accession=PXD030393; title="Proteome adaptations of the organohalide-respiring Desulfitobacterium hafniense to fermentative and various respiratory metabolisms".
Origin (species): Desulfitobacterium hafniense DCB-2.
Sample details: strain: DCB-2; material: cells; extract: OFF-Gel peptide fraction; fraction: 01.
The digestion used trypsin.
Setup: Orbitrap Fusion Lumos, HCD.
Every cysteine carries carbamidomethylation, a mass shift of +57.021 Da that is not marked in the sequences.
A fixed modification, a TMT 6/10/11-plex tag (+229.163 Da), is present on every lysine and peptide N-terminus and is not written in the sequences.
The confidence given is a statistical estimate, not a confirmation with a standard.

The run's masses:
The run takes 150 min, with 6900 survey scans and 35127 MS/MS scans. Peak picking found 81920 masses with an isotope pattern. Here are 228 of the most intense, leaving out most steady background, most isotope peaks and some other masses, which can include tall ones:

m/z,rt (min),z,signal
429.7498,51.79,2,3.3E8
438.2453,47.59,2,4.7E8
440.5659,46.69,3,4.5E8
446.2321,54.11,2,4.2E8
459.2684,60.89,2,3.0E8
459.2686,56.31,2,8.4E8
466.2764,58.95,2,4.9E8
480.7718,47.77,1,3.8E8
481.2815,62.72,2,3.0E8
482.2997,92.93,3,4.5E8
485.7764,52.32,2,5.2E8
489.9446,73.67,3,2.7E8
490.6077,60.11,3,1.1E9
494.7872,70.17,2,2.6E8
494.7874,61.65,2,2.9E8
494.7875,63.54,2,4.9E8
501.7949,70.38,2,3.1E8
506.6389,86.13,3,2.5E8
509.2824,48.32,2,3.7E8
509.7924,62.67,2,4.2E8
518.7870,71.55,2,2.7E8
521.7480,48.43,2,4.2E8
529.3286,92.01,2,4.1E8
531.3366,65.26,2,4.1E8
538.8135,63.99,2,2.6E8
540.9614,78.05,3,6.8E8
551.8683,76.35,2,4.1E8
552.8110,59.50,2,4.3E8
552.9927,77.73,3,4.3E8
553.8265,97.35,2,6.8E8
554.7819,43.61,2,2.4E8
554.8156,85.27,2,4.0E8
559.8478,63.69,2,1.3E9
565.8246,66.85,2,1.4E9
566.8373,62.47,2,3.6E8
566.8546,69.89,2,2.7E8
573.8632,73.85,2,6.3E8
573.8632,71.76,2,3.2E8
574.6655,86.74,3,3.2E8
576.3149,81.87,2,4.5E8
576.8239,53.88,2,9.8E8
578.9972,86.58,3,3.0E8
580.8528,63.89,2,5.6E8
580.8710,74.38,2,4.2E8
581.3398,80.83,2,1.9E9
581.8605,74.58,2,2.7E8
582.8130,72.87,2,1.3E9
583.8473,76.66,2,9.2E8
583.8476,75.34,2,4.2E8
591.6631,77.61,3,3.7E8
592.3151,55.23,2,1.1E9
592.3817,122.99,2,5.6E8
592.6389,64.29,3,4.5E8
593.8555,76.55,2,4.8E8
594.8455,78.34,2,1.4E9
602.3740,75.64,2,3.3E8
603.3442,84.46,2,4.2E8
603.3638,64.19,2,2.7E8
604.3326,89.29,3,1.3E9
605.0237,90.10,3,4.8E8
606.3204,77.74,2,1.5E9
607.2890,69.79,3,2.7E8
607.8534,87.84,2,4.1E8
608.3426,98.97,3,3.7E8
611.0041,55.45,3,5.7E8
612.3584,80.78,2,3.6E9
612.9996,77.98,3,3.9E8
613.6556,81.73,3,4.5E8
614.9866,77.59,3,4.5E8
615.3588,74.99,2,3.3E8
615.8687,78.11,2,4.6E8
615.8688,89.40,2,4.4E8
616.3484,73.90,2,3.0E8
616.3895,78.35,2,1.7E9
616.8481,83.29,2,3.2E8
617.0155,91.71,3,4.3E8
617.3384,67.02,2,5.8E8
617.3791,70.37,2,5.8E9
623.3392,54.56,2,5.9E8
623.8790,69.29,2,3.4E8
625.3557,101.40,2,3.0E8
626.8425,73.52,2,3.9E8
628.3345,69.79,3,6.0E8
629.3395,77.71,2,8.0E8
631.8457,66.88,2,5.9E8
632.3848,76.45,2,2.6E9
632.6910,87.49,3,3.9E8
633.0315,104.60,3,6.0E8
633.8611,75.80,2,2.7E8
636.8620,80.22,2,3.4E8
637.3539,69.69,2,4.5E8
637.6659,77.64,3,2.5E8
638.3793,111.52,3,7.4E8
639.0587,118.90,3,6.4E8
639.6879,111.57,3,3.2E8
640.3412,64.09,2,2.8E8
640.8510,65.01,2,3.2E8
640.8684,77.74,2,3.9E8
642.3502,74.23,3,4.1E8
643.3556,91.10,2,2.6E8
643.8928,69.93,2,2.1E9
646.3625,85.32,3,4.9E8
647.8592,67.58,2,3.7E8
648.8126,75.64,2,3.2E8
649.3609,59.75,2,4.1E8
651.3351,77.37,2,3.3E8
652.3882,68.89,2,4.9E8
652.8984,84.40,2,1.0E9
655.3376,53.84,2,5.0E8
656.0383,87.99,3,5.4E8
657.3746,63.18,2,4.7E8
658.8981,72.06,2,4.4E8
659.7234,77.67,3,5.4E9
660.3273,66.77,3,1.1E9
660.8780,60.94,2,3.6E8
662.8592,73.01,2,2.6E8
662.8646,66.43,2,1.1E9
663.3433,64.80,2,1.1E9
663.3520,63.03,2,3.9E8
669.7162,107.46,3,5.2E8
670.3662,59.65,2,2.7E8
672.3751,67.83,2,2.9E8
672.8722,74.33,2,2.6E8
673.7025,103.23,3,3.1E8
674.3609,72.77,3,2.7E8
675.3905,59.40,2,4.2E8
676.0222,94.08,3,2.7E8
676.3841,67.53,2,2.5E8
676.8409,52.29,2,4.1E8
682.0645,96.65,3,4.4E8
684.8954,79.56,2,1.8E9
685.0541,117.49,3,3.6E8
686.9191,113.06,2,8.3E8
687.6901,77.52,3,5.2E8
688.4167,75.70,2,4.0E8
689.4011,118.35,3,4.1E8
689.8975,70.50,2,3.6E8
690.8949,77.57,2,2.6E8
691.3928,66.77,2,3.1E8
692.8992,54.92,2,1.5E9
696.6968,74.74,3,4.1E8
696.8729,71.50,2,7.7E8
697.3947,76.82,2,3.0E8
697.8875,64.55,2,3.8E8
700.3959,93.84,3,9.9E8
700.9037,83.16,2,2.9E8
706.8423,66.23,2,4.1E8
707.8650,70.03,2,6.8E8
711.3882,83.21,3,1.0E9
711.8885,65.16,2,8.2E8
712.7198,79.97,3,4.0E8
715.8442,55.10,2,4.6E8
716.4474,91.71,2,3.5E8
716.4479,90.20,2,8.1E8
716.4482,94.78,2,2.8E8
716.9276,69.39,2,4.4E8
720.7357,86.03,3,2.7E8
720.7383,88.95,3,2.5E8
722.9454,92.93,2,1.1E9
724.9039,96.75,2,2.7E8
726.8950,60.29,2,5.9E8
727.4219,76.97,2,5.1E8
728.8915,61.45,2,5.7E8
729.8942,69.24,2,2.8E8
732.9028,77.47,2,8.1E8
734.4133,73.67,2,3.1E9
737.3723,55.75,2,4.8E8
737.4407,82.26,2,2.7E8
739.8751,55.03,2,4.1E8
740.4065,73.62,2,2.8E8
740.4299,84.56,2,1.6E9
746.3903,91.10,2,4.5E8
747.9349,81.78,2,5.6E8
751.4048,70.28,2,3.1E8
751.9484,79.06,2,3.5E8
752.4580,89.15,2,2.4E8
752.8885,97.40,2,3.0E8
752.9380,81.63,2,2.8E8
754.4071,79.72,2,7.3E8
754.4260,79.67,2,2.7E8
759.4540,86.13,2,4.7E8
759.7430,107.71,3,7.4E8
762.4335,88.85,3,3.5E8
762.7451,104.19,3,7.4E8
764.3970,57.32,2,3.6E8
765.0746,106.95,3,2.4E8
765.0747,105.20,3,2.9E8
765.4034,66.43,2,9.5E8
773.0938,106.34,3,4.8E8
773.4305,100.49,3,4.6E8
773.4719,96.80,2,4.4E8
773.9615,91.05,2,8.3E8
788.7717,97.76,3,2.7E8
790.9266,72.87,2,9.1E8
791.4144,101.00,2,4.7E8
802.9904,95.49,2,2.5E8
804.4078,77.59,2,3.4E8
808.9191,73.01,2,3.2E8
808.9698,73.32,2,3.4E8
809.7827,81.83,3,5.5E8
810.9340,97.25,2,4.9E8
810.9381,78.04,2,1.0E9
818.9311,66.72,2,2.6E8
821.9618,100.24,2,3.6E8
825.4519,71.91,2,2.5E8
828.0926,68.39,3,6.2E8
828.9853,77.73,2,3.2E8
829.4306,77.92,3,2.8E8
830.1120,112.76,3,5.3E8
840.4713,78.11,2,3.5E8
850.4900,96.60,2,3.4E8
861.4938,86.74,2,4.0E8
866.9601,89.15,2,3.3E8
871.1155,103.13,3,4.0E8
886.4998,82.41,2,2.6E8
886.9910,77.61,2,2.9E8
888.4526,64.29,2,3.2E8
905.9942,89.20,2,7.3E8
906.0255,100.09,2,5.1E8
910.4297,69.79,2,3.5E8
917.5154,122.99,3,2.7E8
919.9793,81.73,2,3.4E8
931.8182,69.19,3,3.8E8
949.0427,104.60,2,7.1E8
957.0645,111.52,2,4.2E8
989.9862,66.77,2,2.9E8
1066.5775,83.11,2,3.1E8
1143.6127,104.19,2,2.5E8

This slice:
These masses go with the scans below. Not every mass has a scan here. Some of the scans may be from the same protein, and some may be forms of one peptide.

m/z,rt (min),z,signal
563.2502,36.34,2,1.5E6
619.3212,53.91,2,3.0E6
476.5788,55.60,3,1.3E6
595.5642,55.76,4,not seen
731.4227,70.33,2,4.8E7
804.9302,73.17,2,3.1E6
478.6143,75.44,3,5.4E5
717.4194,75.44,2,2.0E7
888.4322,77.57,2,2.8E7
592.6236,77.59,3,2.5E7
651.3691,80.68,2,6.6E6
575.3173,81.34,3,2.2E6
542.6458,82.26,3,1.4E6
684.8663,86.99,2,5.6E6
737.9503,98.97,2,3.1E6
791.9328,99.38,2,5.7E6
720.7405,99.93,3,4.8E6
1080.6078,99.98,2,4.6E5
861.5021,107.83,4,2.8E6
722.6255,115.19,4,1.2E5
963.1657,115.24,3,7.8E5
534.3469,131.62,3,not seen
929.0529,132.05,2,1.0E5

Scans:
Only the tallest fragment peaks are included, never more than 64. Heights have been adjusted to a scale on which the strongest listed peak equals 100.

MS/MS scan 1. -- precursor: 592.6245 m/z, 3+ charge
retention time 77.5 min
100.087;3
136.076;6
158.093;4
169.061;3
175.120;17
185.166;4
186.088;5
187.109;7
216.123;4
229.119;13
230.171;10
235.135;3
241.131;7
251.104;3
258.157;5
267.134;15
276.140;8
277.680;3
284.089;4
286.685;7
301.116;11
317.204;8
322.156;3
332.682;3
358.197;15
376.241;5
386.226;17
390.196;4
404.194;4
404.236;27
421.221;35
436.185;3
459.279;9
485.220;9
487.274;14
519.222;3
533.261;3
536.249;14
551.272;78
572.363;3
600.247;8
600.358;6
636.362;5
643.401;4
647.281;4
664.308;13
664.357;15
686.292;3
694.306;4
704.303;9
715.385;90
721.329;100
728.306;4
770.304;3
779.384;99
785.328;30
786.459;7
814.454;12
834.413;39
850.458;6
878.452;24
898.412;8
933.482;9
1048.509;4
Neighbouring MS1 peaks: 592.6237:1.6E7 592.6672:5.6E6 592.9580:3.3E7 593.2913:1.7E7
Putative peptide: SSM(ox)LDVIGQDYM(ox)R (near certain, 99%)
Ion assignments:
| m/z | ion |
|---|---|
| 175.120 | y1 |
| 322.156 | y2 |
| 485.220 | y3 |
| 600.247 | y4 |
| 728.306 | y5 |
| 785.328 | y6 |
| 898.412 | y7 |
| 317.204 | b1 |
| 404.236 | b2 |
| 551.272 | b3 |
| 664.357 | b4 |
| 779.384 | b5 |
| 878.452 | b6 |
| 158.093 | y1-NH3 |
| 258.157 | y2-CH4SO |
| 421.221 | y3-CH4SO |
| 536.249 | y4-CH4SO |
| 664.308 | y5-CH4SO |
| 834.413 | y7-CH4SO |
| 933.482 | y8-CH4SO |
| 1048.509 | y9-CH4SO |
| 721.329 | y12-H2O²⁺ |
| 386.226 | b2-H2O |
| 487.274 | b3-CH4SO |
| 533.261 | b3-H2O |
| 600.358 | b4-CH4SO |
| 715.385 | b5-CH4SO |
| 814.454 | b6-CH4SO |
| 376.241 | a2 |
| 636.362 | a4 |
| 850.458 | a6 |
| 186.088 | internal GQ |
| 229.119 | internal LD |
| 301.116 | internal GQD |
| 136.076 | Imm-Y |
| 230.171 | intact tag |

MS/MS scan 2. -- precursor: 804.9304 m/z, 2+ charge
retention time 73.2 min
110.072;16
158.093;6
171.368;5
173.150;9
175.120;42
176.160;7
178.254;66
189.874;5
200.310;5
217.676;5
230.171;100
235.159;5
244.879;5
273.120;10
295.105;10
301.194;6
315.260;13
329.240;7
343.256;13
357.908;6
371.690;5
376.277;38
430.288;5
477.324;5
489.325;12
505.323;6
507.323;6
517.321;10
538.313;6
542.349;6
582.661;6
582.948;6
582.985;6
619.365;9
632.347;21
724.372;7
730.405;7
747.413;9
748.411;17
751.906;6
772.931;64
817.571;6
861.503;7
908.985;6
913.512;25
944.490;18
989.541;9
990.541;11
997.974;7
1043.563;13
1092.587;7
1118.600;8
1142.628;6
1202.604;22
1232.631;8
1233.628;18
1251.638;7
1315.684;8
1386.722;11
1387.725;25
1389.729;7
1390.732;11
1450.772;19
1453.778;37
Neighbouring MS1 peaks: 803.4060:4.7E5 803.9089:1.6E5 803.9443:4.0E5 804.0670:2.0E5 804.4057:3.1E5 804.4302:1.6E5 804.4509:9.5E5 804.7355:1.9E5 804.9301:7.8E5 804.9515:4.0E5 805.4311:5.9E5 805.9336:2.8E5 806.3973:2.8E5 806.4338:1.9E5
Putative peptide: LSSDTQM(ox)VVIDR (near certain, 99%)
Ion assignments:
| m/z | ion |
|---|---|
| 175.120 | y1 |
| 748.411 | y6 |
| 343.256 | b1 |
| 430.288 | b2 |
| 517.321 | b3 |
| 632.347 | b4 |
| 158.093 | y1-NH3 |
| 273.120 | y2-NH3 |
| 913.512 | y8-CH4SO |
| 1202.604 | y11-CH4SO |
| 944.490 | b7-CH4SO |
| 1043.563 | b8-CH4SO |
| 1142.628 | b9-CH4SO |
| 315.260 | a1 |
| 489.325 | a3 |
| 772.931 | precursor-CH4SO²⁺ |
| 230.171 | intact tag |

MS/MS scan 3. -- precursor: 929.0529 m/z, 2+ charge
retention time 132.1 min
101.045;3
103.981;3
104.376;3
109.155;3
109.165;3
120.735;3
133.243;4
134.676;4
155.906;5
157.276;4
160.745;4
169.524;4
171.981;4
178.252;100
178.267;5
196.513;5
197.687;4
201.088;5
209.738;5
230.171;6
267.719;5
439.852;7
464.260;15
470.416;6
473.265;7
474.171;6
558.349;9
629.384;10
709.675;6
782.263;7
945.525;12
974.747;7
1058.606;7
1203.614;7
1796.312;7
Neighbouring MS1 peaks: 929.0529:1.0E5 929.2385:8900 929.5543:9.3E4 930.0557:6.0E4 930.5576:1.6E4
Putative peptide: unknown

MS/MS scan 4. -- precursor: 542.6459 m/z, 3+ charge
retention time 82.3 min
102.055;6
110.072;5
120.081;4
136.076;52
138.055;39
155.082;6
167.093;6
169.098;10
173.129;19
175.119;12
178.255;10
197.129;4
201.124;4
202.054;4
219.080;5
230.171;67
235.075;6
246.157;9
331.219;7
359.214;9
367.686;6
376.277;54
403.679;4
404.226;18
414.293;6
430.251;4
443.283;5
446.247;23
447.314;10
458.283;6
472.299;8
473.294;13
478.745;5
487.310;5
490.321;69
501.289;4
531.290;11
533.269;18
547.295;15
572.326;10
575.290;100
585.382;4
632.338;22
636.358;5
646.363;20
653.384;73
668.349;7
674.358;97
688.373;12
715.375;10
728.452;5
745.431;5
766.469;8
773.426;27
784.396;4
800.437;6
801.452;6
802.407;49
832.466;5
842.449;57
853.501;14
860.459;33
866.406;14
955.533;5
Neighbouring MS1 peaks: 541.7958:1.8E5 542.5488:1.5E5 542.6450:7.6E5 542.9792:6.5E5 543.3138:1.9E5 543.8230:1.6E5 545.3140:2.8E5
Putative peptide: TDEVVSIYNK (near certain, 99%)
Ion assignments:
| m/z | ion |
|---|---|
| 376.277 | y1 |
| 490.321 | y2 |
| 653.384 | y3 |
| 766.469 | y4 |
| 853.501 | y5 |
| 331.219 | b1 |
| 446.247 | b2 |
| 575.290 | b3 |
| 674.358 | b4 |
| 773.426 | b5 |
| 860.459 | b6 |
| 473.294 | y2-NH3 |
| 636.358 | y3-NH3 |
| 842.449 | b6-H2O |
| 955.533 | b7-H2O |
| 547.295 | a3 |
| 646.363 | a4 |
| 745.431 | a5 |
| 832.466 | a6 |
| 173.129 | internal SI-CO |
| 201.124 | internal SI |
| 102.055 | Imm-E |
| 136.076 | Imm-Y |
| 230.171 | intact tag |

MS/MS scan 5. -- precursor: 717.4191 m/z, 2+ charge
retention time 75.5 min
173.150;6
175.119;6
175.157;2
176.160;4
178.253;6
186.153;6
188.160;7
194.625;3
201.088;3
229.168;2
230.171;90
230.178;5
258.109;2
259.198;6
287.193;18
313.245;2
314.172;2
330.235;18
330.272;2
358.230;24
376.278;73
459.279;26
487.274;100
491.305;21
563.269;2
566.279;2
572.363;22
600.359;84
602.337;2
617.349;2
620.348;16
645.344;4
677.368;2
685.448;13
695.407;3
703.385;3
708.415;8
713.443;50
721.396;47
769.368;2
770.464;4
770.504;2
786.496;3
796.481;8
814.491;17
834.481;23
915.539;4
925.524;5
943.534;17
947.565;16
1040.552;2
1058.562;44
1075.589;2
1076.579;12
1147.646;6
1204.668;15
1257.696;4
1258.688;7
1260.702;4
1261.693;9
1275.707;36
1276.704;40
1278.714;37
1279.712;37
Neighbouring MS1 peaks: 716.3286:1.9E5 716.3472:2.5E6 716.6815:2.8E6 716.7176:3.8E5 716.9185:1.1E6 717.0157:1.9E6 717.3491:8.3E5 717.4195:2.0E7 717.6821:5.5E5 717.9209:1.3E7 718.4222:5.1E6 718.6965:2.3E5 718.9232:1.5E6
Putative peptide: GAELITEDK (near certain, 99%)
Ion assignments:
| m/z | ion |
|---|---|
| 376.278 | y1 |
| 491.305 | y2 |
| 620.348 | y3 |
| 721.396 | y4 |
| 834.481 | y5 |
| 947.565 | y6 |
| 1147.646 | y8 |
| 287.193 | b1 |
| 358.230 | b2 |
| 487.274 | b3 |
| 600.359 | b4 |
| 713.443 | b5 |
| 814.491 | b6 |
| 943.534 | b7 |
| 1058.562 | b8 |
| 602.337 | y3-H2O |
| 703.385 | y4-H2O |
| 796.481 | b6-H2O |
| 925.524 | b7-H2O |
| 1040.552 | b8-H2O |
| 259.198 | a1 |
| 330.235 | a2 |
| 459.279 | a3 |
| 572.363 | a4 |
| 685.448 | a5 |
| 786.496 | a6 |
| 915.539 | a7 |
| 708.415 | precursor-H2O²⁺ |
| 201.088 | internal AE |
| 314.172 | internal AEL |
| 230.171 | intact tag |

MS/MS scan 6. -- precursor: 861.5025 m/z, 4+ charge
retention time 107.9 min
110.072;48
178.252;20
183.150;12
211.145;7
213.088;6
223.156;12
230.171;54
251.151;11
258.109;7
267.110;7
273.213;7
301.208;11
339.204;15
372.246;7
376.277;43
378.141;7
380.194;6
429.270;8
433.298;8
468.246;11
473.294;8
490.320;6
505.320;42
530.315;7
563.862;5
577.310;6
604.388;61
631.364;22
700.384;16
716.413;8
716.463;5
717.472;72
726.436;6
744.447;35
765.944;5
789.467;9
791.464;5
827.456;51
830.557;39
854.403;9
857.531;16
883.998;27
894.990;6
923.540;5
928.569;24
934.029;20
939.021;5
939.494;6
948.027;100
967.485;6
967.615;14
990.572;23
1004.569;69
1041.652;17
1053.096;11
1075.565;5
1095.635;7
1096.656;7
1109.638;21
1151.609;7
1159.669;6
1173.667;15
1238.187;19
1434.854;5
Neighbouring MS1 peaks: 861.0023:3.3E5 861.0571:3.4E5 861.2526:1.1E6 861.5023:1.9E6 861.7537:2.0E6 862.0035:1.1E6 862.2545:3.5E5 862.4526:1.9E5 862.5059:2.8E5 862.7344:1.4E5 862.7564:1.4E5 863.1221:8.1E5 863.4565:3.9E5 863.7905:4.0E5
Putative peptide: no reliable match

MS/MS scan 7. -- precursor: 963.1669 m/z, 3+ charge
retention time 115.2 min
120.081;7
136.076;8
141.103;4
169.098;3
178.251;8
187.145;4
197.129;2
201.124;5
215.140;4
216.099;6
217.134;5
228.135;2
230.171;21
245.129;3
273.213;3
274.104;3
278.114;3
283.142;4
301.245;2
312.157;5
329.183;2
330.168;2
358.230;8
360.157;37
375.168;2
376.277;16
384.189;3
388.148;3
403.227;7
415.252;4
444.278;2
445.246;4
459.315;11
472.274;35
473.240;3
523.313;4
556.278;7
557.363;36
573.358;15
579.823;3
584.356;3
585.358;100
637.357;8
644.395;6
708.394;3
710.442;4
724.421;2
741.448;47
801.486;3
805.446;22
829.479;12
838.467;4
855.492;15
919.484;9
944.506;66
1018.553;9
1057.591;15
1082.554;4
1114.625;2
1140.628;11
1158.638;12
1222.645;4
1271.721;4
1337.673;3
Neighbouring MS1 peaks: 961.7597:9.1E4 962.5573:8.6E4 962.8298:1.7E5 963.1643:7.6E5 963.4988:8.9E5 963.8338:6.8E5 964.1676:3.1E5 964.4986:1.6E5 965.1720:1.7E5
Putative peptide: QGGIPFDITLNTDGFYNPANM(ox)K (near certain, 99%)
Ion assignments:
| m/z | ion |
|---|---|
| 376.277 | y1 |
| 523.313 | y2 |
| 637.357 | y3 |
| 708.394 | y4 |
| 805.446 | y5 |
| 403.227 | y5²⁺ |
| 919.484 | y6 |
| 1082.554 | y7 |
| 358.230 | b1 |
| 415.252 | b2 |
| 472.274 | b3 |
| 585.358 | b4 |
| 829.479 | b6 |
| 944.506 | b7 |
| 1057.591 | b8 |
| 1158.638 | b9 |
| 1271.721 | b10 |
| 459.315 | y2-CH4SO |
| 573.358 | y3-CH4SO |
| 644.395 | y4-CH4SO |
| 741.448 | y5-CH4SO |
| 855.492 | y6-CH4SO |
| 1018.553 | y7-CH4SO |
| 1222.645 | y9-CH4SO |
| 1337.673 | y10-CH4SO |
| 1140.628 | b9-H2O |
| 444.278 | a3 |
| 557.363 | a4 |
| 801.486 | a6 |
| 141.103 | internal PA-CO |
| 169.098 | internal PA |
| 187.145 | internal IT-CO |
| 197.129 | internal IT-H2O |
| 215.140 | internal IT |
| 216.099 | internal NT |
| 217.134 | internal PF-CO |
| 228.135 | internal LN |
| 245.129 | internal PF |
| 274.104 | internal TDG |
| 278.114 | internal YN |
| 283.142 | internal NPA |
| 312.157 | internal DIT-H2O |
| 329.183 | internal TLN |
| 330.168 | internal DIT |
| 360.157 | internal PFD |
| 375.168 | internal YNP |
| 388.148 | internal NTDG |
| 473.240 | internal IPFD |
| 120.081 | Imm-F |
| 136.076 | Imm-Y |
| 230.171 | intact tag |

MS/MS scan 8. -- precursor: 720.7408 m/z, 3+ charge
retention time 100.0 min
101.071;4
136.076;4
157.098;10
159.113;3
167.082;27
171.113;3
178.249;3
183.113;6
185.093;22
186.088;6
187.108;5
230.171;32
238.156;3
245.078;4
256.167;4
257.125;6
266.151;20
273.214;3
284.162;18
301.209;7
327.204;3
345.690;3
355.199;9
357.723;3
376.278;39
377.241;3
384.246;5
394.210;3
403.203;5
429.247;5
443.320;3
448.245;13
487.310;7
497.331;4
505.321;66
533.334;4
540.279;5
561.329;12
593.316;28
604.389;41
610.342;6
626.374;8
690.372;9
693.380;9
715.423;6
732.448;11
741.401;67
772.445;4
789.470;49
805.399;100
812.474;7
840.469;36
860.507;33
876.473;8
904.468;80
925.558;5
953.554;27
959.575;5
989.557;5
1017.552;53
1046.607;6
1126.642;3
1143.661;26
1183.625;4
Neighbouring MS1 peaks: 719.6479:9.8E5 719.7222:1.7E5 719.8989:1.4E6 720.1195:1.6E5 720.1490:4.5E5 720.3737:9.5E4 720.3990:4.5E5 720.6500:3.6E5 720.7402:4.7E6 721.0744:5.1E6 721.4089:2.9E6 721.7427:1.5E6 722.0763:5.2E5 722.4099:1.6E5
Putative peptide: AM(ox)IEDVIPSVAGQVEK (near certain, 99%)
Ion assignments:
| m/z | ion |
|---|---|
| 376.278 | y1 |
| 505.321 | y2 |
| 604.389 | y3 |
| 732.448 | y4 |
| 789.470 | y5 |
| 860.507 | y6 |
| 959.575 | y7 |
| 1046.607 | y8 |
| 1143.661 | y9 |
| 301.209 | b1 |
| 448.245 | b2 |
| 561.329 | b3 |
| 690.372 | b4 |
| 805.399 | b5 |
| 904.468 | b6 |
| 1017.552 | b7 |
| 487.310 | y2-H2O |
| 715.423 | y4-NH3 |
| 357.723 | y4-H2O²⁺ |
| 772.445 | y5-NH3 |
| 1126.642 | y9-NH3 |
| 384.246 | b2-CH4SO |
| 497.331 | b3-CH4SO |
| 626.374 | b4-CH4SO |
| 741.401 | b5-CH4SO |
| 840.469 | b6-CH4SO |
| 953.554 | b7-CH4SO |
| 1183.625 | b9-H2O |
| 273.214 | a1 |
| 533.334 | a3 |
| 876.473 | a6 |
| 989.557 | a7 |
| 157.098 | internal PS-CO |
| 159.113 | internal SV-CO |
| 167.082 | internal PS-H2O |
| 171.113 | internal VA |
| 185.093 | internal PS |
| 186.088 | internal GQ |
| 187.108 | internal SV |
| 245.078 | internal ED |
| 257.125 | internal AGQ |
| 266.151 | internal PSV-H2O |
| 284.162 | internal PSV |
| 355.199 | internal PSVA |
| 540.279 | internal PSVAGQ |
| 101.071 | Imm-Q |
| 230.171 | intact tag |

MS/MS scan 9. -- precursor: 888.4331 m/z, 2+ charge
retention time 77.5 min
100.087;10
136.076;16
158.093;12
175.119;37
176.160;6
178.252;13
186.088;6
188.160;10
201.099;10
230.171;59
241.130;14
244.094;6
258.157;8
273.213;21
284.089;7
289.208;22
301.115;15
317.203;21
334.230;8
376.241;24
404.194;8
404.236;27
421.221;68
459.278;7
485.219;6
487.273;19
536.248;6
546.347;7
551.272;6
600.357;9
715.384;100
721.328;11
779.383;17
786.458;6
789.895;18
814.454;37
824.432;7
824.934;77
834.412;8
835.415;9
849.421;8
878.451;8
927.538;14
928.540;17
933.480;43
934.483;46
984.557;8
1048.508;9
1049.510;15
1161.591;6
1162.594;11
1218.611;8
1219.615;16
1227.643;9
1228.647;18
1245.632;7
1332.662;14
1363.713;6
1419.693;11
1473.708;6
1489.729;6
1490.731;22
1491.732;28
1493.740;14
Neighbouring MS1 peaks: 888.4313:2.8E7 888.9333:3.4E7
The same neutral mass as scan 1, at another charge and at about the same time. Shared peaks include that scan's b1, b2, b3, b5, b6, y1 and y3.
Putative peptide: SSM(ox)LDVIGQDYM(ox)R (near certain, 99%)
Ion assignments:
| m/z | ion |
|---|---|
| 175.119 | y1 |
| 485.219 | y3 |
| 317.203 | b1 |
| 404.236 | b2 |
| 551.272 | b3 |
| 779.383 | b5 |
| 878.451 | b6 |
| 158.093 | y1-NH3 |
| 258.157 | y2-CH4SO |
| 421.221 | y3-CH4SO |
| 536.248 | y4-CH4SO |
| 834.412 | y7-CH4SO |
| 933.480 | y8-CH4SO |
| 1048.508 | y9-CH4SO |
| 1161.591 | y10-CH4SO |
| 721.328 | y12-H2O²⁺ |
| 487.273 | b3-CH4SO |
| 600.357 | b4-CH4SO |
| 715.384 | b5-CH4SO |
| 814.454 | b6-CH4SO |
| 927.538 | b7-CH4SO |
| 984.557 | b8-CH4SO |
| 1227.643 | b10-CH4SO |
| 289.208 | a1 |
| 376.241 | a2 |
| 136.076 | Imm-Y |
| 230.171 | intact tag |
| 928.540 | b7-CH4SO+i |
| 934.483 | y8-CH4SO+i |

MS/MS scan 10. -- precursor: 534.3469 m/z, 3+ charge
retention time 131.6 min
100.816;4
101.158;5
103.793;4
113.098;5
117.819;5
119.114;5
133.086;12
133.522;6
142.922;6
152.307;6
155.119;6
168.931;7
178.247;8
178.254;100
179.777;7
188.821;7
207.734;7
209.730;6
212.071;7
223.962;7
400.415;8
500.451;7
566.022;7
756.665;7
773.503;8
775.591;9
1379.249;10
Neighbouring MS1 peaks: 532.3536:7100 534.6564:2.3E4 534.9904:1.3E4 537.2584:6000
Putative peptide: not identified

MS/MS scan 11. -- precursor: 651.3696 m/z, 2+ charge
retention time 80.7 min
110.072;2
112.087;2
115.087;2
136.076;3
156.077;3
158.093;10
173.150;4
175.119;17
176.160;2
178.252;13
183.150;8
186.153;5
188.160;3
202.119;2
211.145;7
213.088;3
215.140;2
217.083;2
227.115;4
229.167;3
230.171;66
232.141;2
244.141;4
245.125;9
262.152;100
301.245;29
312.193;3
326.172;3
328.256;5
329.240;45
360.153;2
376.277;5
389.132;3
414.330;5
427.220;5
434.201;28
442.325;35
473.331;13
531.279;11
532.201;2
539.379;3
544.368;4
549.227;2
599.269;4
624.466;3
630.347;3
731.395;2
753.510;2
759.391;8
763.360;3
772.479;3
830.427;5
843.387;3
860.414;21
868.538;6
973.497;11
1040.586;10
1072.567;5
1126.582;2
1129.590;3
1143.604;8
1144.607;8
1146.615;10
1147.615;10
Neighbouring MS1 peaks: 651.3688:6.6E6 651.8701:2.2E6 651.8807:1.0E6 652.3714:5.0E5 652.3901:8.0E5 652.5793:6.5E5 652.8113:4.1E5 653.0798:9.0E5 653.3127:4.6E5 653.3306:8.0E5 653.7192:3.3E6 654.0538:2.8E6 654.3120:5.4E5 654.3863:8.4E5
Putative peptide: VLPLTDGDSR (near certain, 99%)
Ion assignments:
| m/z | ion |
|---|---|
| 175.119 | y1 |
| 262.152 | y2 |
| 434.201 | y4 |
| 549.227 | y5 |
| 763.360 | y7 |
| 860.414 | y8 |
| 973.497 | y9 |
| 329.240 | b1 |
| 442.325 | b2 |
| 539.379 | b3 |
| 753.510 | b5 |
| 868.538 | b6 |
| 1040.586 | b8 |
| 158.093 | y1-NH3 |
| 244.141 | y2-H2O |
| 245.125 | y2-NH3 |
| 360.153 | y3-NH3 |
| 532.201 | y5-NH3 |
| 843.387 | y8-NH3 |
| 301.245 | a1 |
| 414.330 | a2 |
| 183.150 | internal LP-CO |
| 211.145 | internal LP |
| 215.140 | internal LT |
| 217.083 | internal TD |
| 312.193 | internal PLT |
| 389.132 | internal TDGD |
| 427.220 | internal PLTD |
| 599.269 | internal PLTDGD |
| 112.087 | Imm-R-NH3 |
| 230.171 | intact tag |

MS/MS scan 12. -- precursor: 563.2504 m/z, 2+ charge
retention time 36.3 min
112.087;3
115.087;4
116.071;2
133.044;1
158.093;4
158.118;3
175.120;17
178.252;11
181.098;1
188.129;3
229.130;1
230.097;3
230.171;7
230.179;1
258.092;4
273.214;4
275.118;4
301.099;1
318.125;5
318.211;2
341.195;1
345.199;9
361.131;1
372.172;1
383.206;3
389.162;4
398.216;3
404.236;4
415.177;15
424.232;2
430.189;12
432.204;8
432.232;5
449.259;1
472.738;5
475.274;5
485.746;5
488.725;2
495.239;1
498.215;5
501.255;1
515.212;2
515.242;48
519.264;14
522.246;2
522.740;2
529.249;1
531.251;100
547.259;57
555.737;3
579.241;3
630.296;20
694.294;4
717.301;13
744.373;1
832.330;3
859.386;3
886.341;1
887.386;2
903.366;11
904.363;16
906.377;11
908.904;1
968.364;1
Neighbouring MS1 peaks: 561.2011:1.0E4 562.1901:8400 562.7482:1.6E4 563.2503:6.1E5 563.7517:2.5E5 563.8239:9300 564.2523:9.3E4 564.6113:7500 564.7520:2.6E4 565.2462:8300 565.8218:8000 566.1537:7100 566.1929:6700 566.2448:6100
Putative peptide: DSDM(ox)PCR (likely, 75%); something else (long shot, 25%)
Ion assignments:
| m/z | ion |
|---|---|
| 175.120 | y1 |
| 432.204 | y3 |
| 579.241 | y4 |
| 345.199 | b1 |
| 432.232 | b2 |
| 547.259 | b3 |
| 694.294 | b4 |
| 158.093 | y1-NH3 |
| 318.125 | y2-NH3 |
| 415.177 | y3-NH3 |
| 515.242 | y4-CH4SO |
| 717.301 | y6-CH4SO |
| 529.249 | b3-H2O |
| 630.296 | b4-CH4SO |
| 887.386 | b6-CH4SO |
| 404.236 | a2 |
| 519.264 | a3 |
| 531.251 | precursor-CH4SO²⁺ |
| 112.087 | Imm-R-NH3 |
| 133.044 | Imm-C(cam) |
| 230.171 | intact tag |

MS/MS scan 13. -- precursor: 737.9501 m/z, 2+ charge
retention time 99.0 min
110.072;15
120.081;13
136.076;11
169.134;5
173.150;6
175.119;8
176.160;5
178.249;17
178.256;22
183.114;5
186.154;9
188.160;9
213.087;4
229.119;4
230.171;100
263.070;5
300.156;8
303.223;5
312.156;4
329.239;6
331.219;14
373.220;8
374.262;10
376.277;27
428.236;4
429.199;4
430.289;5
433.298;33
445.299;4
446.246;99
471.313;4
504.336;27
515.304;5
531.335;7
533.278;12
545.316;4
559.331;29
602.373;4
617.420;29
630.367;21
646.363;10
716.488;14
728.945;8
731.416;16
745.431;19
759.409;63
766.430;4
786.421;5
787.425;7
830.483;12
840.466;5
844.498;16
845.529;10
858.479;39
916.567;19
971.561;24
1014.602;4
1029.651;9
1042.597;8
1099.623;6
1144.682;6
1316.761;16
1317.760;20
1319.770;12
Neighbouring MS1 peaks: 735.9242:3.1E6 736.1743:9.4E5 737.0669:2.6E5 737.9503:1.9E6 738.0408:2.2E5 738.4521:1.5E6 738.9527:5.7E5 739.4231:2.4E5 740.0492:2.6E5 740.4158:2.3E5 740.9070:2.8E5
Putative peptide: TDIAEVLAGK (near certain, 99%)
Ion assignments:
| m/z | ion |
|---|---|
| 376.277 | y1 |
| 433.298 | y2 |
| 504.336 | y3 |
| 617.420 | y4 |
| 716.488 | y5 |
| 845.529 | y6 |
| 916.567 | y7 |
| 1029.651 | y8 |
| 1144.682 | y9 |
| 331.219 | b1 |
| 446.246 | b2 |
| 559.331 | b3 |
| 630.367 | b4 |
| 759.409 | b5 |
| 858.479 | b6 |
| 971.561 | b7 |
| 1042.597 | b8 |
| 1099.623 | b9 |
| 428.236 | b2-H2O |
| 840.466 | b6-H2O |
| 303.223 | a1 |
| 531.335 | a3 |
| 602.373 | a4 |
| 731.416 | a5 |
| 830.483 | a6 |
| 1014.602 | a8 |
| 728.945 | precursor-H2O²⁺ |
| 229.119 | internal DI |
| 300.156 | internal DIA |
| 429.199 | internal DIAE |
| 230.171 | intact tag |

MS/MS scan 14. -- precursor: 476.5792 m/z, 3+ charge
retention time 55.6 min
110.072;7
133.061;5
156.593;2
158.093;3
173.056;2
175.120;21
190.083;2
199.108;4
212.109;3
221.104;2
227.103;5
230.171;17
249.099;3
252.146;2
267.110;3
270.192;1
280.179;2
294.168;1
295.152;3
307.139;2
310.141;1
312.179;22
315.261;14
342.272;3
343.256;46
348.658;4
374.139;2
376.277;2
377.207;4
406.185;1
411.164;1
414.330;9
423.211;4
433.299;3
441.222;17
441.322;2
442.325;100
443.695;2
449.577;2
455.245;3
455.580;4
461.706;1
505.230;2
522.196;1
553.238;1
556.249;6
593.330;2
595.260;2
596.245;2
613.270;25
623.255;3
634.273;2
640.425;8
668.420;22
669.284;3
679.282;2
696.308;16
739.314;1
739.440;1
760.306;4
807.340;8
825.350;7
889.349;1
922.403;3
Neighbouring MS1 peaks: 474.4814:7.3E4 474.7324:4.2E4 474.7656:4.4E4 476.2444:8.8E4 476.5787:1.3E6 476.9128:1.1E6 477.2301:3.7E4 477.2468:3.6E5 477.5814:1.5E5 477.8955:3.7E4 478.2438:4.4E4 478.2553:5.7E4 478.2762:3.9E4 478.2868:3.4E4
Putative peptide: IVPEM(ox)GDEHR (near certain, 99%)
Ion assignments:
| m/z | ion |
|---|---|
| 175.120 | y1 |
| 312.179 | y2 |
| 156.593 | y2²⁺ |
| 441.222 | y3 |
| 556.249 | y4 |
| 613.270 | y5 |
| 307.139 | y5²⁺ |
| 760.306 | y6 |
| 889.349 | y7 |
| 343.256 | b1 |
| 442.325 | b2 |
| 668.420 | b4 |
| 158.093 | y1-NH3 |
| 294.168 | y2-H2O |
| 295.152 | y2-NH3 |
| 423.211 | y3-H2O |
| 212.109 | y3-H2O²⁺ |
| 595.260 | y5-H2O |
| 596.245 | y5-NH3 |
| 696.308 | y6-CH4SO |
| 825.350 | y7-CH4SO |
| 922.403 | y8-CH4SO |
| 315.261 | a1 |
| 414.330 | a2 |
| 640.425 | a4 |
| 455.245 | precursor-CH4SO³⁺ |
| 173.056 | internal GD |
| 199.108 | internal PE-CO |
| 227.103 | internal PE |
| 249.099 | internal EH-H2O |
| 267.110 | internal EH |
| 374.139 | internal PEM(ox) |
| 110.072 | Imm-H |
| 230.171 | intact tag |
| 455.580 | precursor-CH4SO³⁺+i |

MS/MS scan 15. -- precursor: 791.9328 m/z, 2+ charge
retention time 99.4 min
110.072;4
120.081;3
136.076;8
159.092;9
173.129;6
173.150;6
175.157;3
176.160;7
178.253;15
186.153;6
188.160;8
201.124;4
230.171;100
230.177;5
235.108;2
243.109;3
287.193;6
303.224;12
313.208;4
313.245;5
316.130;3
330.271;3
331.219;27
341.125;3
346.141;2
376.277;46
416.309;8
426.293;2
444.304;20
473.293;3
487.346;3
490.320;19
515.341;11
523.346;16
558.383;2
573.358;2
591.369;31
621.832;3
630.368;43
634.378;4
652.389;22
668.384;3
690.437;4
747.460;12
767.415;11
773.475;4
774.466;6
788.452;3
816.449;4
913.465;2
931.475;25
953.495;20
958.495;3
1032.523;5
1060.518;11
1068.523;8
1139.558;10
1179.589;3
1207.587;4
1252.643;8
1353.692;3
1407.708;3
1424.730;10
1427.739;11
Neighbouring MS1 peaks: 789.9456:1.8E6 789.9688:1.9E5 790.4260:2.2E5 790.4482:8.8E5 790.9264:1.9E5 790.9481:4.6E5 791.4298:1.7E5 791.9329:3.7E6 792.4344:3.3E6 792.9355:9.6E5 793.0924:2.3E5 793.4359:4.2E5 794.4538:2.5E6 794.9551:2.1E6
Putative peptide: TLADWDEFK (near certain, 99%)
Ion assignments:
| m/z | ion |
|---|---|
| 376.277 | y1 |
| 523.346 | y2 |
| 652.389 | y3 |
| 767.415 | y4 |
| 953.495 | y5 |
| 1068.523 | y6 |
| 1139.558 | y7 |
| 1252.643 | y8 |
| 331.219 | b1 |
| 444.304 | b2 |
| 515.341 | b3 |
| 630.368 | b4 |
| 816.449 | b5 |
| 931.475 | b6 |
| 1060.518 | b7 |
| 1207.587 | b8 |
| 634.378 | y3-H2O |
| 426.293 | b2-H2O |
| 913.465 | b6-H2O |
| 303.224 | a1 |
| 416.309 | a2 |
| 487.346 | a3 |
| 788.452 | a5 |
| 1032.523 | a7 |
| 1179.589 | a8 |
| 120.081 | Imm-F |
| 159.092 | Imm-W |
| 230.171 | intact tag |

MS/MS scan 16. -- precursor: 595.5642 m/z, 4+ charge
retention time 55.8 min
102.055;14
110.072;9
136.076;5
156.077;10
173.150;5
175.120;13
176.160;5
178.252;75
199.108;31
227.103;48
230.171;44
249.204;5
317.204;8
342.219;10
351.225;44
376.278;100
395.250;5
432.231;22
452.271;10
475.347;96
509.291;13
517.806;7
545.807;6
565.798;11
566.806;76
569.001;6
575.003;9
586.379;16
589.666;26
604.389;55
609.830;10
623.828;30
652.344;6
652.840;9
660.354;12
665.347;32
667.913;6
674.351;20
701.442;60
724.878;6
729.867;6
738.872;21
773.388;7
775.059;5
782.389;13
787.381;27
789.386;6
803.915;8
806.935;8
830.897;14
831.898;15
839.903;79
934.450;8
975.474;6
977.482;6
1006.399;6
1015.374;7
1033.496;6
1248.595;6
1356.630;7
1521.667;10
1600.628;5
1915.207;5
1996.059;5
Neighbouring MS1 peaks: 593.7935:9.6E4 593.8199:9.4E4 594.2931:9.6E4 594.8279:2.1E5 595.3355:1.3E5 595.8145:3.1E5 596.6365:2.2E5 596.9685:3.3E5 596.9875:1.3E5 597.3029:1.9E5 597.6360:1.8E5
Putative peptide: SDKNNDGGTESDPEVK (near certain, 99%)
Ion assignments:
| m/z | ion |
|---|---|
| 376.278 | y1 |
| 475.347 | y2 |
| 604.389 | y3 |
| 701.442 | y4 |
| 351.225 | y4²⁺ |
| 317.204 | b1 |
| 432.231 | b2 |
| 395.250 | b3²⁺ |
| 452.271 | b4²⁺ |
| 509.291 | b5²⁺ |
| 566.806 | b6²⁺ |
| 623.828 | b8²⁺ |
| 674.351 | b9²⁺ |
| 738.872 | b10²⁺ |
| 782.389 | b11²⁺ |
| 839.903 | b12²⁺ |
| 586.379 | y3-H2O |
| 342.219 | y4-H2O²⁺ |
| 665.347 | b9-H2O²⁺ |
| 729.867 | b10-H2O²⁺ |
| 773.388 | b11-H2O²⁺ |
| 830.897 | b12-H2O²⁺ |
| 199.108 | internal PE-CO |
| 227.103 | internal PE |
| 102.055 | Imm-E |
| 230.171 | intact tag |

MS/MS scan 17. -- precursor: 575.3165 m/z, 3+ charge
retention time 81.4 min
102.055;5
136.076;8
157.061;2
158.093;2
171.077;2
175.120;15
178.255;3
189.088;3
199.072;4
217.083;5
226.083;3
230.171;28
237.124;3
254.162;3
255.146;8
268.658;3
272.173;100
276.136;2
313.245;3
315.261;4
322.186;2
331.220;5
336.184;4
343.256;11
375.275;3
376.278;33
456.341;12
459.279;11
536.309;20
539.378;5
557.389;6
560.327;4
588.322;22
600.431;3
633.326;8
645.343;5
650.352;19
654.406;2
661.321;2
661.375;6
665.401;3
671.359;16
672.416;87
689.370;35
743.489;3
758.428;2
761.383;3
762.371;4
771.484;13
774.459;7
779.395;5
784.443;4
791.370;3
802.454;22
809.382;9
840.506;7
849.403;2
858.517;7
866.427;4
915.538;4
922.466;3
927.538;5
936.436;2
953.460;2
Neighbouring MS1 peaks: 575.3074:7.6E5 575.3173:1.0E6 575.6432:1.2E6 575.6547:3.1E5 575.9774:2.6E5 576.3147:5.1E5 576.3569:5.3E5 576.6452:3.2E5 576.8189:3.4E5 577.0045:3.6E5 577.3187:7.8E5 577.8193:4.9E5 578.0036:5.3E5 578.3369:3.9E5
Putative peptide: LLTDVSSENCK (near certain, 99%)
Ion assignments:
| m/z | ion |
|---|---|
| 376.278 | y1 |
| 536.309 | y2 |
| 268.658 | y2²⁺ |
| 650.352 | y3 |
| 779.395 | y4 |
| 866.427 | y5 |
| 953.460 | y6 |
| 343.256 | b1 |
| 456.341 | b2 |
| 557.389 | b3 |
| 672.416 | b4 |
| 771.484 | b5 |
| 858.517 | b6 |
| 633.326 | y3-NH3 |
| 761.383 | y4-H2O |
| 762.371 | y4-NH3 |
| 849.403 | y5-NH3 |
| 936.436 | y6-NH3 |
| 539.378 | b3-H2O |
| 654.406 | b4-H2O |
| 840.506 | b6-H2O |
| 927.538 | b7-H2O |
| 315.261 | a1 |
| 743.489 | a5 |
| 189.088 | internal TD-CO |
| 199.072 | internal TD-H2O |
| 217.083 | internal TD |
| 102.055 | Imm-E |
| 230.171 | intact tag |
Likely also present: TQETLLGTYTDPR (3+, m/z 575.31): y1 175.120, y2 272.173, b2 459.279, b3 588.322, b4 689.370, b5 802.454, y7 809.382, b6 915.538, y8 922.466

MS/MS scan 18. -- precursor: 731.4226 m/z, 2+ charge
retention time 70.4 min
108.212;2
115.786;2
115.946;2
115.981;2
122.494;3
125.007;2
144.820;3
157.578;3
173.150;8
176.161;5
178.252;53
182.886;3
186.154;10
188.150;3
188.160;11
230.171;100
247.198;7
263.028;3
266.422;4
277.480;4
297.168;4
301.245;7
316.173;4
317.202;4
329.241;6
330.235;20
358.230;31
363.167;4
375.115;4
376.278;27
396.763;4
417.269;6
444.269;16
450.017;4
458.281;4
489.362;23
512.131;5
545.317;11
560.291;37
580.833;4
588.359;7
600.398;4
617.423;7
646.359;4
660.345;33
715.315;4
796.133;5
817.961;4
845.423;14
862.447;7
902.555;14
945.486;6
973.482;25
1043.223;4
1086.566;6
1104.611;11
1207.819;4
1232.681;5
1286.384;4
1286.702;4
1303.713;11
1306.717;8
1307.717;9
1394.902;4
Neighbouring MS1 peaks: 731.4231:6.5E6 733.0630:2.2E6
Putative peptide: QSDGDLQLK (near certain, 99%)
Ion assignments:
| m/z | ion |
|---|---|
| 376.278 | y1 |
| 489.362 | y2 |
| 617.423 | y3 |
| 902.555 | y6 |
| 1104.611 | y8 |
| 358.230 | b1 |
| 560.291 | b3 |
| 845.423 | b6 |
| 973.482 | b7 |
| 1086.566 | b8 |
| 600.398 | y3-NH3 |
| 715.315 | b5-NH3 |
| 330.235 | a1 |
| 417.269 | a2 |
| 945.486 | a7 |
| 375.115 | internal SDGD |
| 230.171 | intact tag |

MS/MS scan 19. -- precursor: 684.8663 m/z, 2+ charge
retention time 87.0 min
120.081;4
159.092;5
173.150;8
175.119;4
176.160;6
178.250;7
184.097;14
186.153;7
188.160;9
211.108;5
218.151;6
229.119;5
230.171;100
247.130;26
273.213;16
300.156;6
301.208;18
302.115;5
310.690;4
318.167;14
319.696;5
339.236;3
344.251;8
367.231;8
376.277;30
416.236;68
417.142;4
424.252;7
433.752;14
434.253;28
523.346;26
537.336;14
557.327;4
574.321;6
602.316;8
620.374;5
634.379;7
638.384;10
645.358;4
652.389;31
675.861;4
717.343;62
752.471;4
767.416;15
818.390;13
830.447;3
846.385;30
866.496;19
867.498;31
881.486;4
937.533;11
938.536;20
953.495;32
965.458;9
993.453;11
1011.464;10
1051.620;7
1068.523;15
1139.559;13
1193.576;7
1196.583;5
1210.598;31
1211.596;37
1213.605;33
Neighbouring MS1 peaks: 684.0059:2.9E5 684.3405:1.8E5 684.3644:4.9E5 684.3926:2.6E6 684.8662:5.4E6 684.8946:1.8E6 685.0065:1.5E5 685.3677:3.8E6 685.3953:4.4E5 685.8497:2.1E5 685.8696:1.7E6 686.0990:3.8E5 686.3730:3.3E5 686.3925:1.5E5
Against scan 15, the neutral mass is about 214.13 Da lighter. Shared peaks include that scan's y1, y2, y3, y4, y5 and y6. Shifted by that mass: scan 15's b3 to 301.208 (b1 here), b4 to 416.236 (b2 here), b5 to 602.316 (b3 here), b6 to 717.343 (b4 here), b7 to 846.385 (b5 here).
Putative peptide: ADWDEFK (near certain, 99%)
Ion assignments:
| m/z | ion |
|---|---|
| 376.277 | y1 |
| 523.346 | y2 |
| 652.389 | y3 |
| 767.416 | y4 |
| 953.495 | y5 |
| 1068.523 | y6 |
| 301.208 | b1 |
| 416.236 | b2 |
| 602.316 | b3 |
| 717.343 | b4 |
| 846.385 | b5 |
| 993.453 | b6 |
| 634.379 | y3-H2O |
| 273.213 | a1 |
| 574.321 | a3 |
| 818.390 | a5 |
| 965.458 | a6 |
| 675.861 | precursor-H2O²⁺ |
| 417.142 | internal DWD |
| 120.081 | Imm-F |
| 159.092 | Imm-W |
| 230.171 | intact tag |

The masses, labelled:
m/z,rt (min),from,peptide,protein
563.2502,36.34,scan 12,DSDM(ox)PCR (uncertain),"Type I-B CRISPR-associated protein Cas8b/Csh1 (B8FSG5), if the peptide is right"
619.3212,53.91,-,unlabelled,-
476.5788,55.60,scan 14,IVPEM(ox)GDEHR,Type I-B CRISPR-associated protein Cas8b/Csh1 (B8FSG5)
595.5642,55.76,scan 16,SDKNNDGGTESDPEVK,Type I-B CRISPR-associated protein Cas8b/Csh1 (B8FSG5)
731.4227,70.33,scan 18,QSDGDLQLK,Type I-B CRISPR-associated protein Cas8b/Csh1 (B8FSG5)
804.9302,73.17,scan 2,LSSDTQM(ox)VVIDR,histidine kinase (B8FRJ4)
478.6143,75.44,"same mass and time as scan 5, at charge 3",GAELITEDK,Type I-B CRISPR-associated protein Cas8b/Csh1 (B8FSG5)
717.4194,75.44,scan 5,GAELITEDK,Type I-B CRISPR-associated protein Cas8b/Csh1 (B8FSG5)
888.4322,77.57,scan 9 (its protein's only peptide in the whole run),SSM(ox)LDVIGQDYM(ox)R,Binding-protein-dependent transport systems inner membrane component (B8FZY2) (rests on one peptide)
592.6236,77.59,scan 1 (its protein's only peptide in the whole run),SSM(ox)LDVIGQDYM(ox)R,Binding-protein-dependent transport systems inner membrane component (B8FZY2) (rests on one peptide)
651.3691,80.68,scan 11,VLPLTDGDSR,Type I-B CRISPR-associated protein Cas8b/Csh1 (B8FSG5)
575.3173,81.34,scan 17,LLTDVSSENCK,Type I-B CRISPR-associated protein Cas8b/Csh1 (B8FSG5)
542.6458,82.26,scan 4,TDEVVSIYNK,Type I-B CRISPR-associated protein Cas8b/Csh1 (B8FSG5)
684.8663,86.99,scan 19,ADWDEFK,Type I-B CRISPR-associated protein Cas8b/Csh1 (B8FSG5)
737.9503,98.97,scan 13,TDIAEVLAGK,histidine kinase (B8FRJ4)
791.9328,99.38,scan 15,TLADWDEFK,Type I-B CRISPR-associated protein Cas8b/Csh1 (B8FSG5)
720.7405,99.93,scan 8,AM(ox)IEDVIPSVAGQVEK,Type I-B CRISPR-associated protein Cas8b/Csh1 (B8FSG5)
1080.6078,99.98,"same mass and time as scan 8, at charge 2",AM(ox)IEDVIPSVAGQVEK,Type I-B CRISPR-associated protein Cas8b/Csh1 (B8FSG5)
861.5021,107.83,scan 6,unlabelled,-
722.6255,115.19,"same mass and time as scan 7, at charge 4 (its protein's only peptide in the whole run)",QGGIPFDITLNTDGFYNPANM(ox)K,"Addiction module antitoxin, RelB/DinJ family (B8FRE7) (rests on one peptide)"
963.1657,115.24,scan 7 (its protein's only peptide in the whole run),QGGIPFDITLNTDGFYNPANM(ox)K,"Addiction module antitoxin, RelB/DinJ family (B8FRE7) (rests on one peptide)"
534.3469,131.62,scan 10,unlabelled,-
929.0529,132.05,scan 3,unlabelled,-

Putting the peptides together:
- Scans 2 and 13: 2 peptides of histidine kinase (Dhaf_3738, B8FRJ4). These scans cover residues 78-89 and 136-145 of its 601 residues.
- Scans 4, 5, 8, 11, 14, 15, 16, 17, 18 and 19: 10 peptides of Type I-B CRISPR-associated protein Cas8b/Csh1 (Dhaf_3939, B8FSG5). These scans cover residues 26-36, 157-165, 243-252, 337-346, 363-371, 379-388, 407-422, 533-541 and 661-676 of its 685 residues. Scan 12 may belong here too.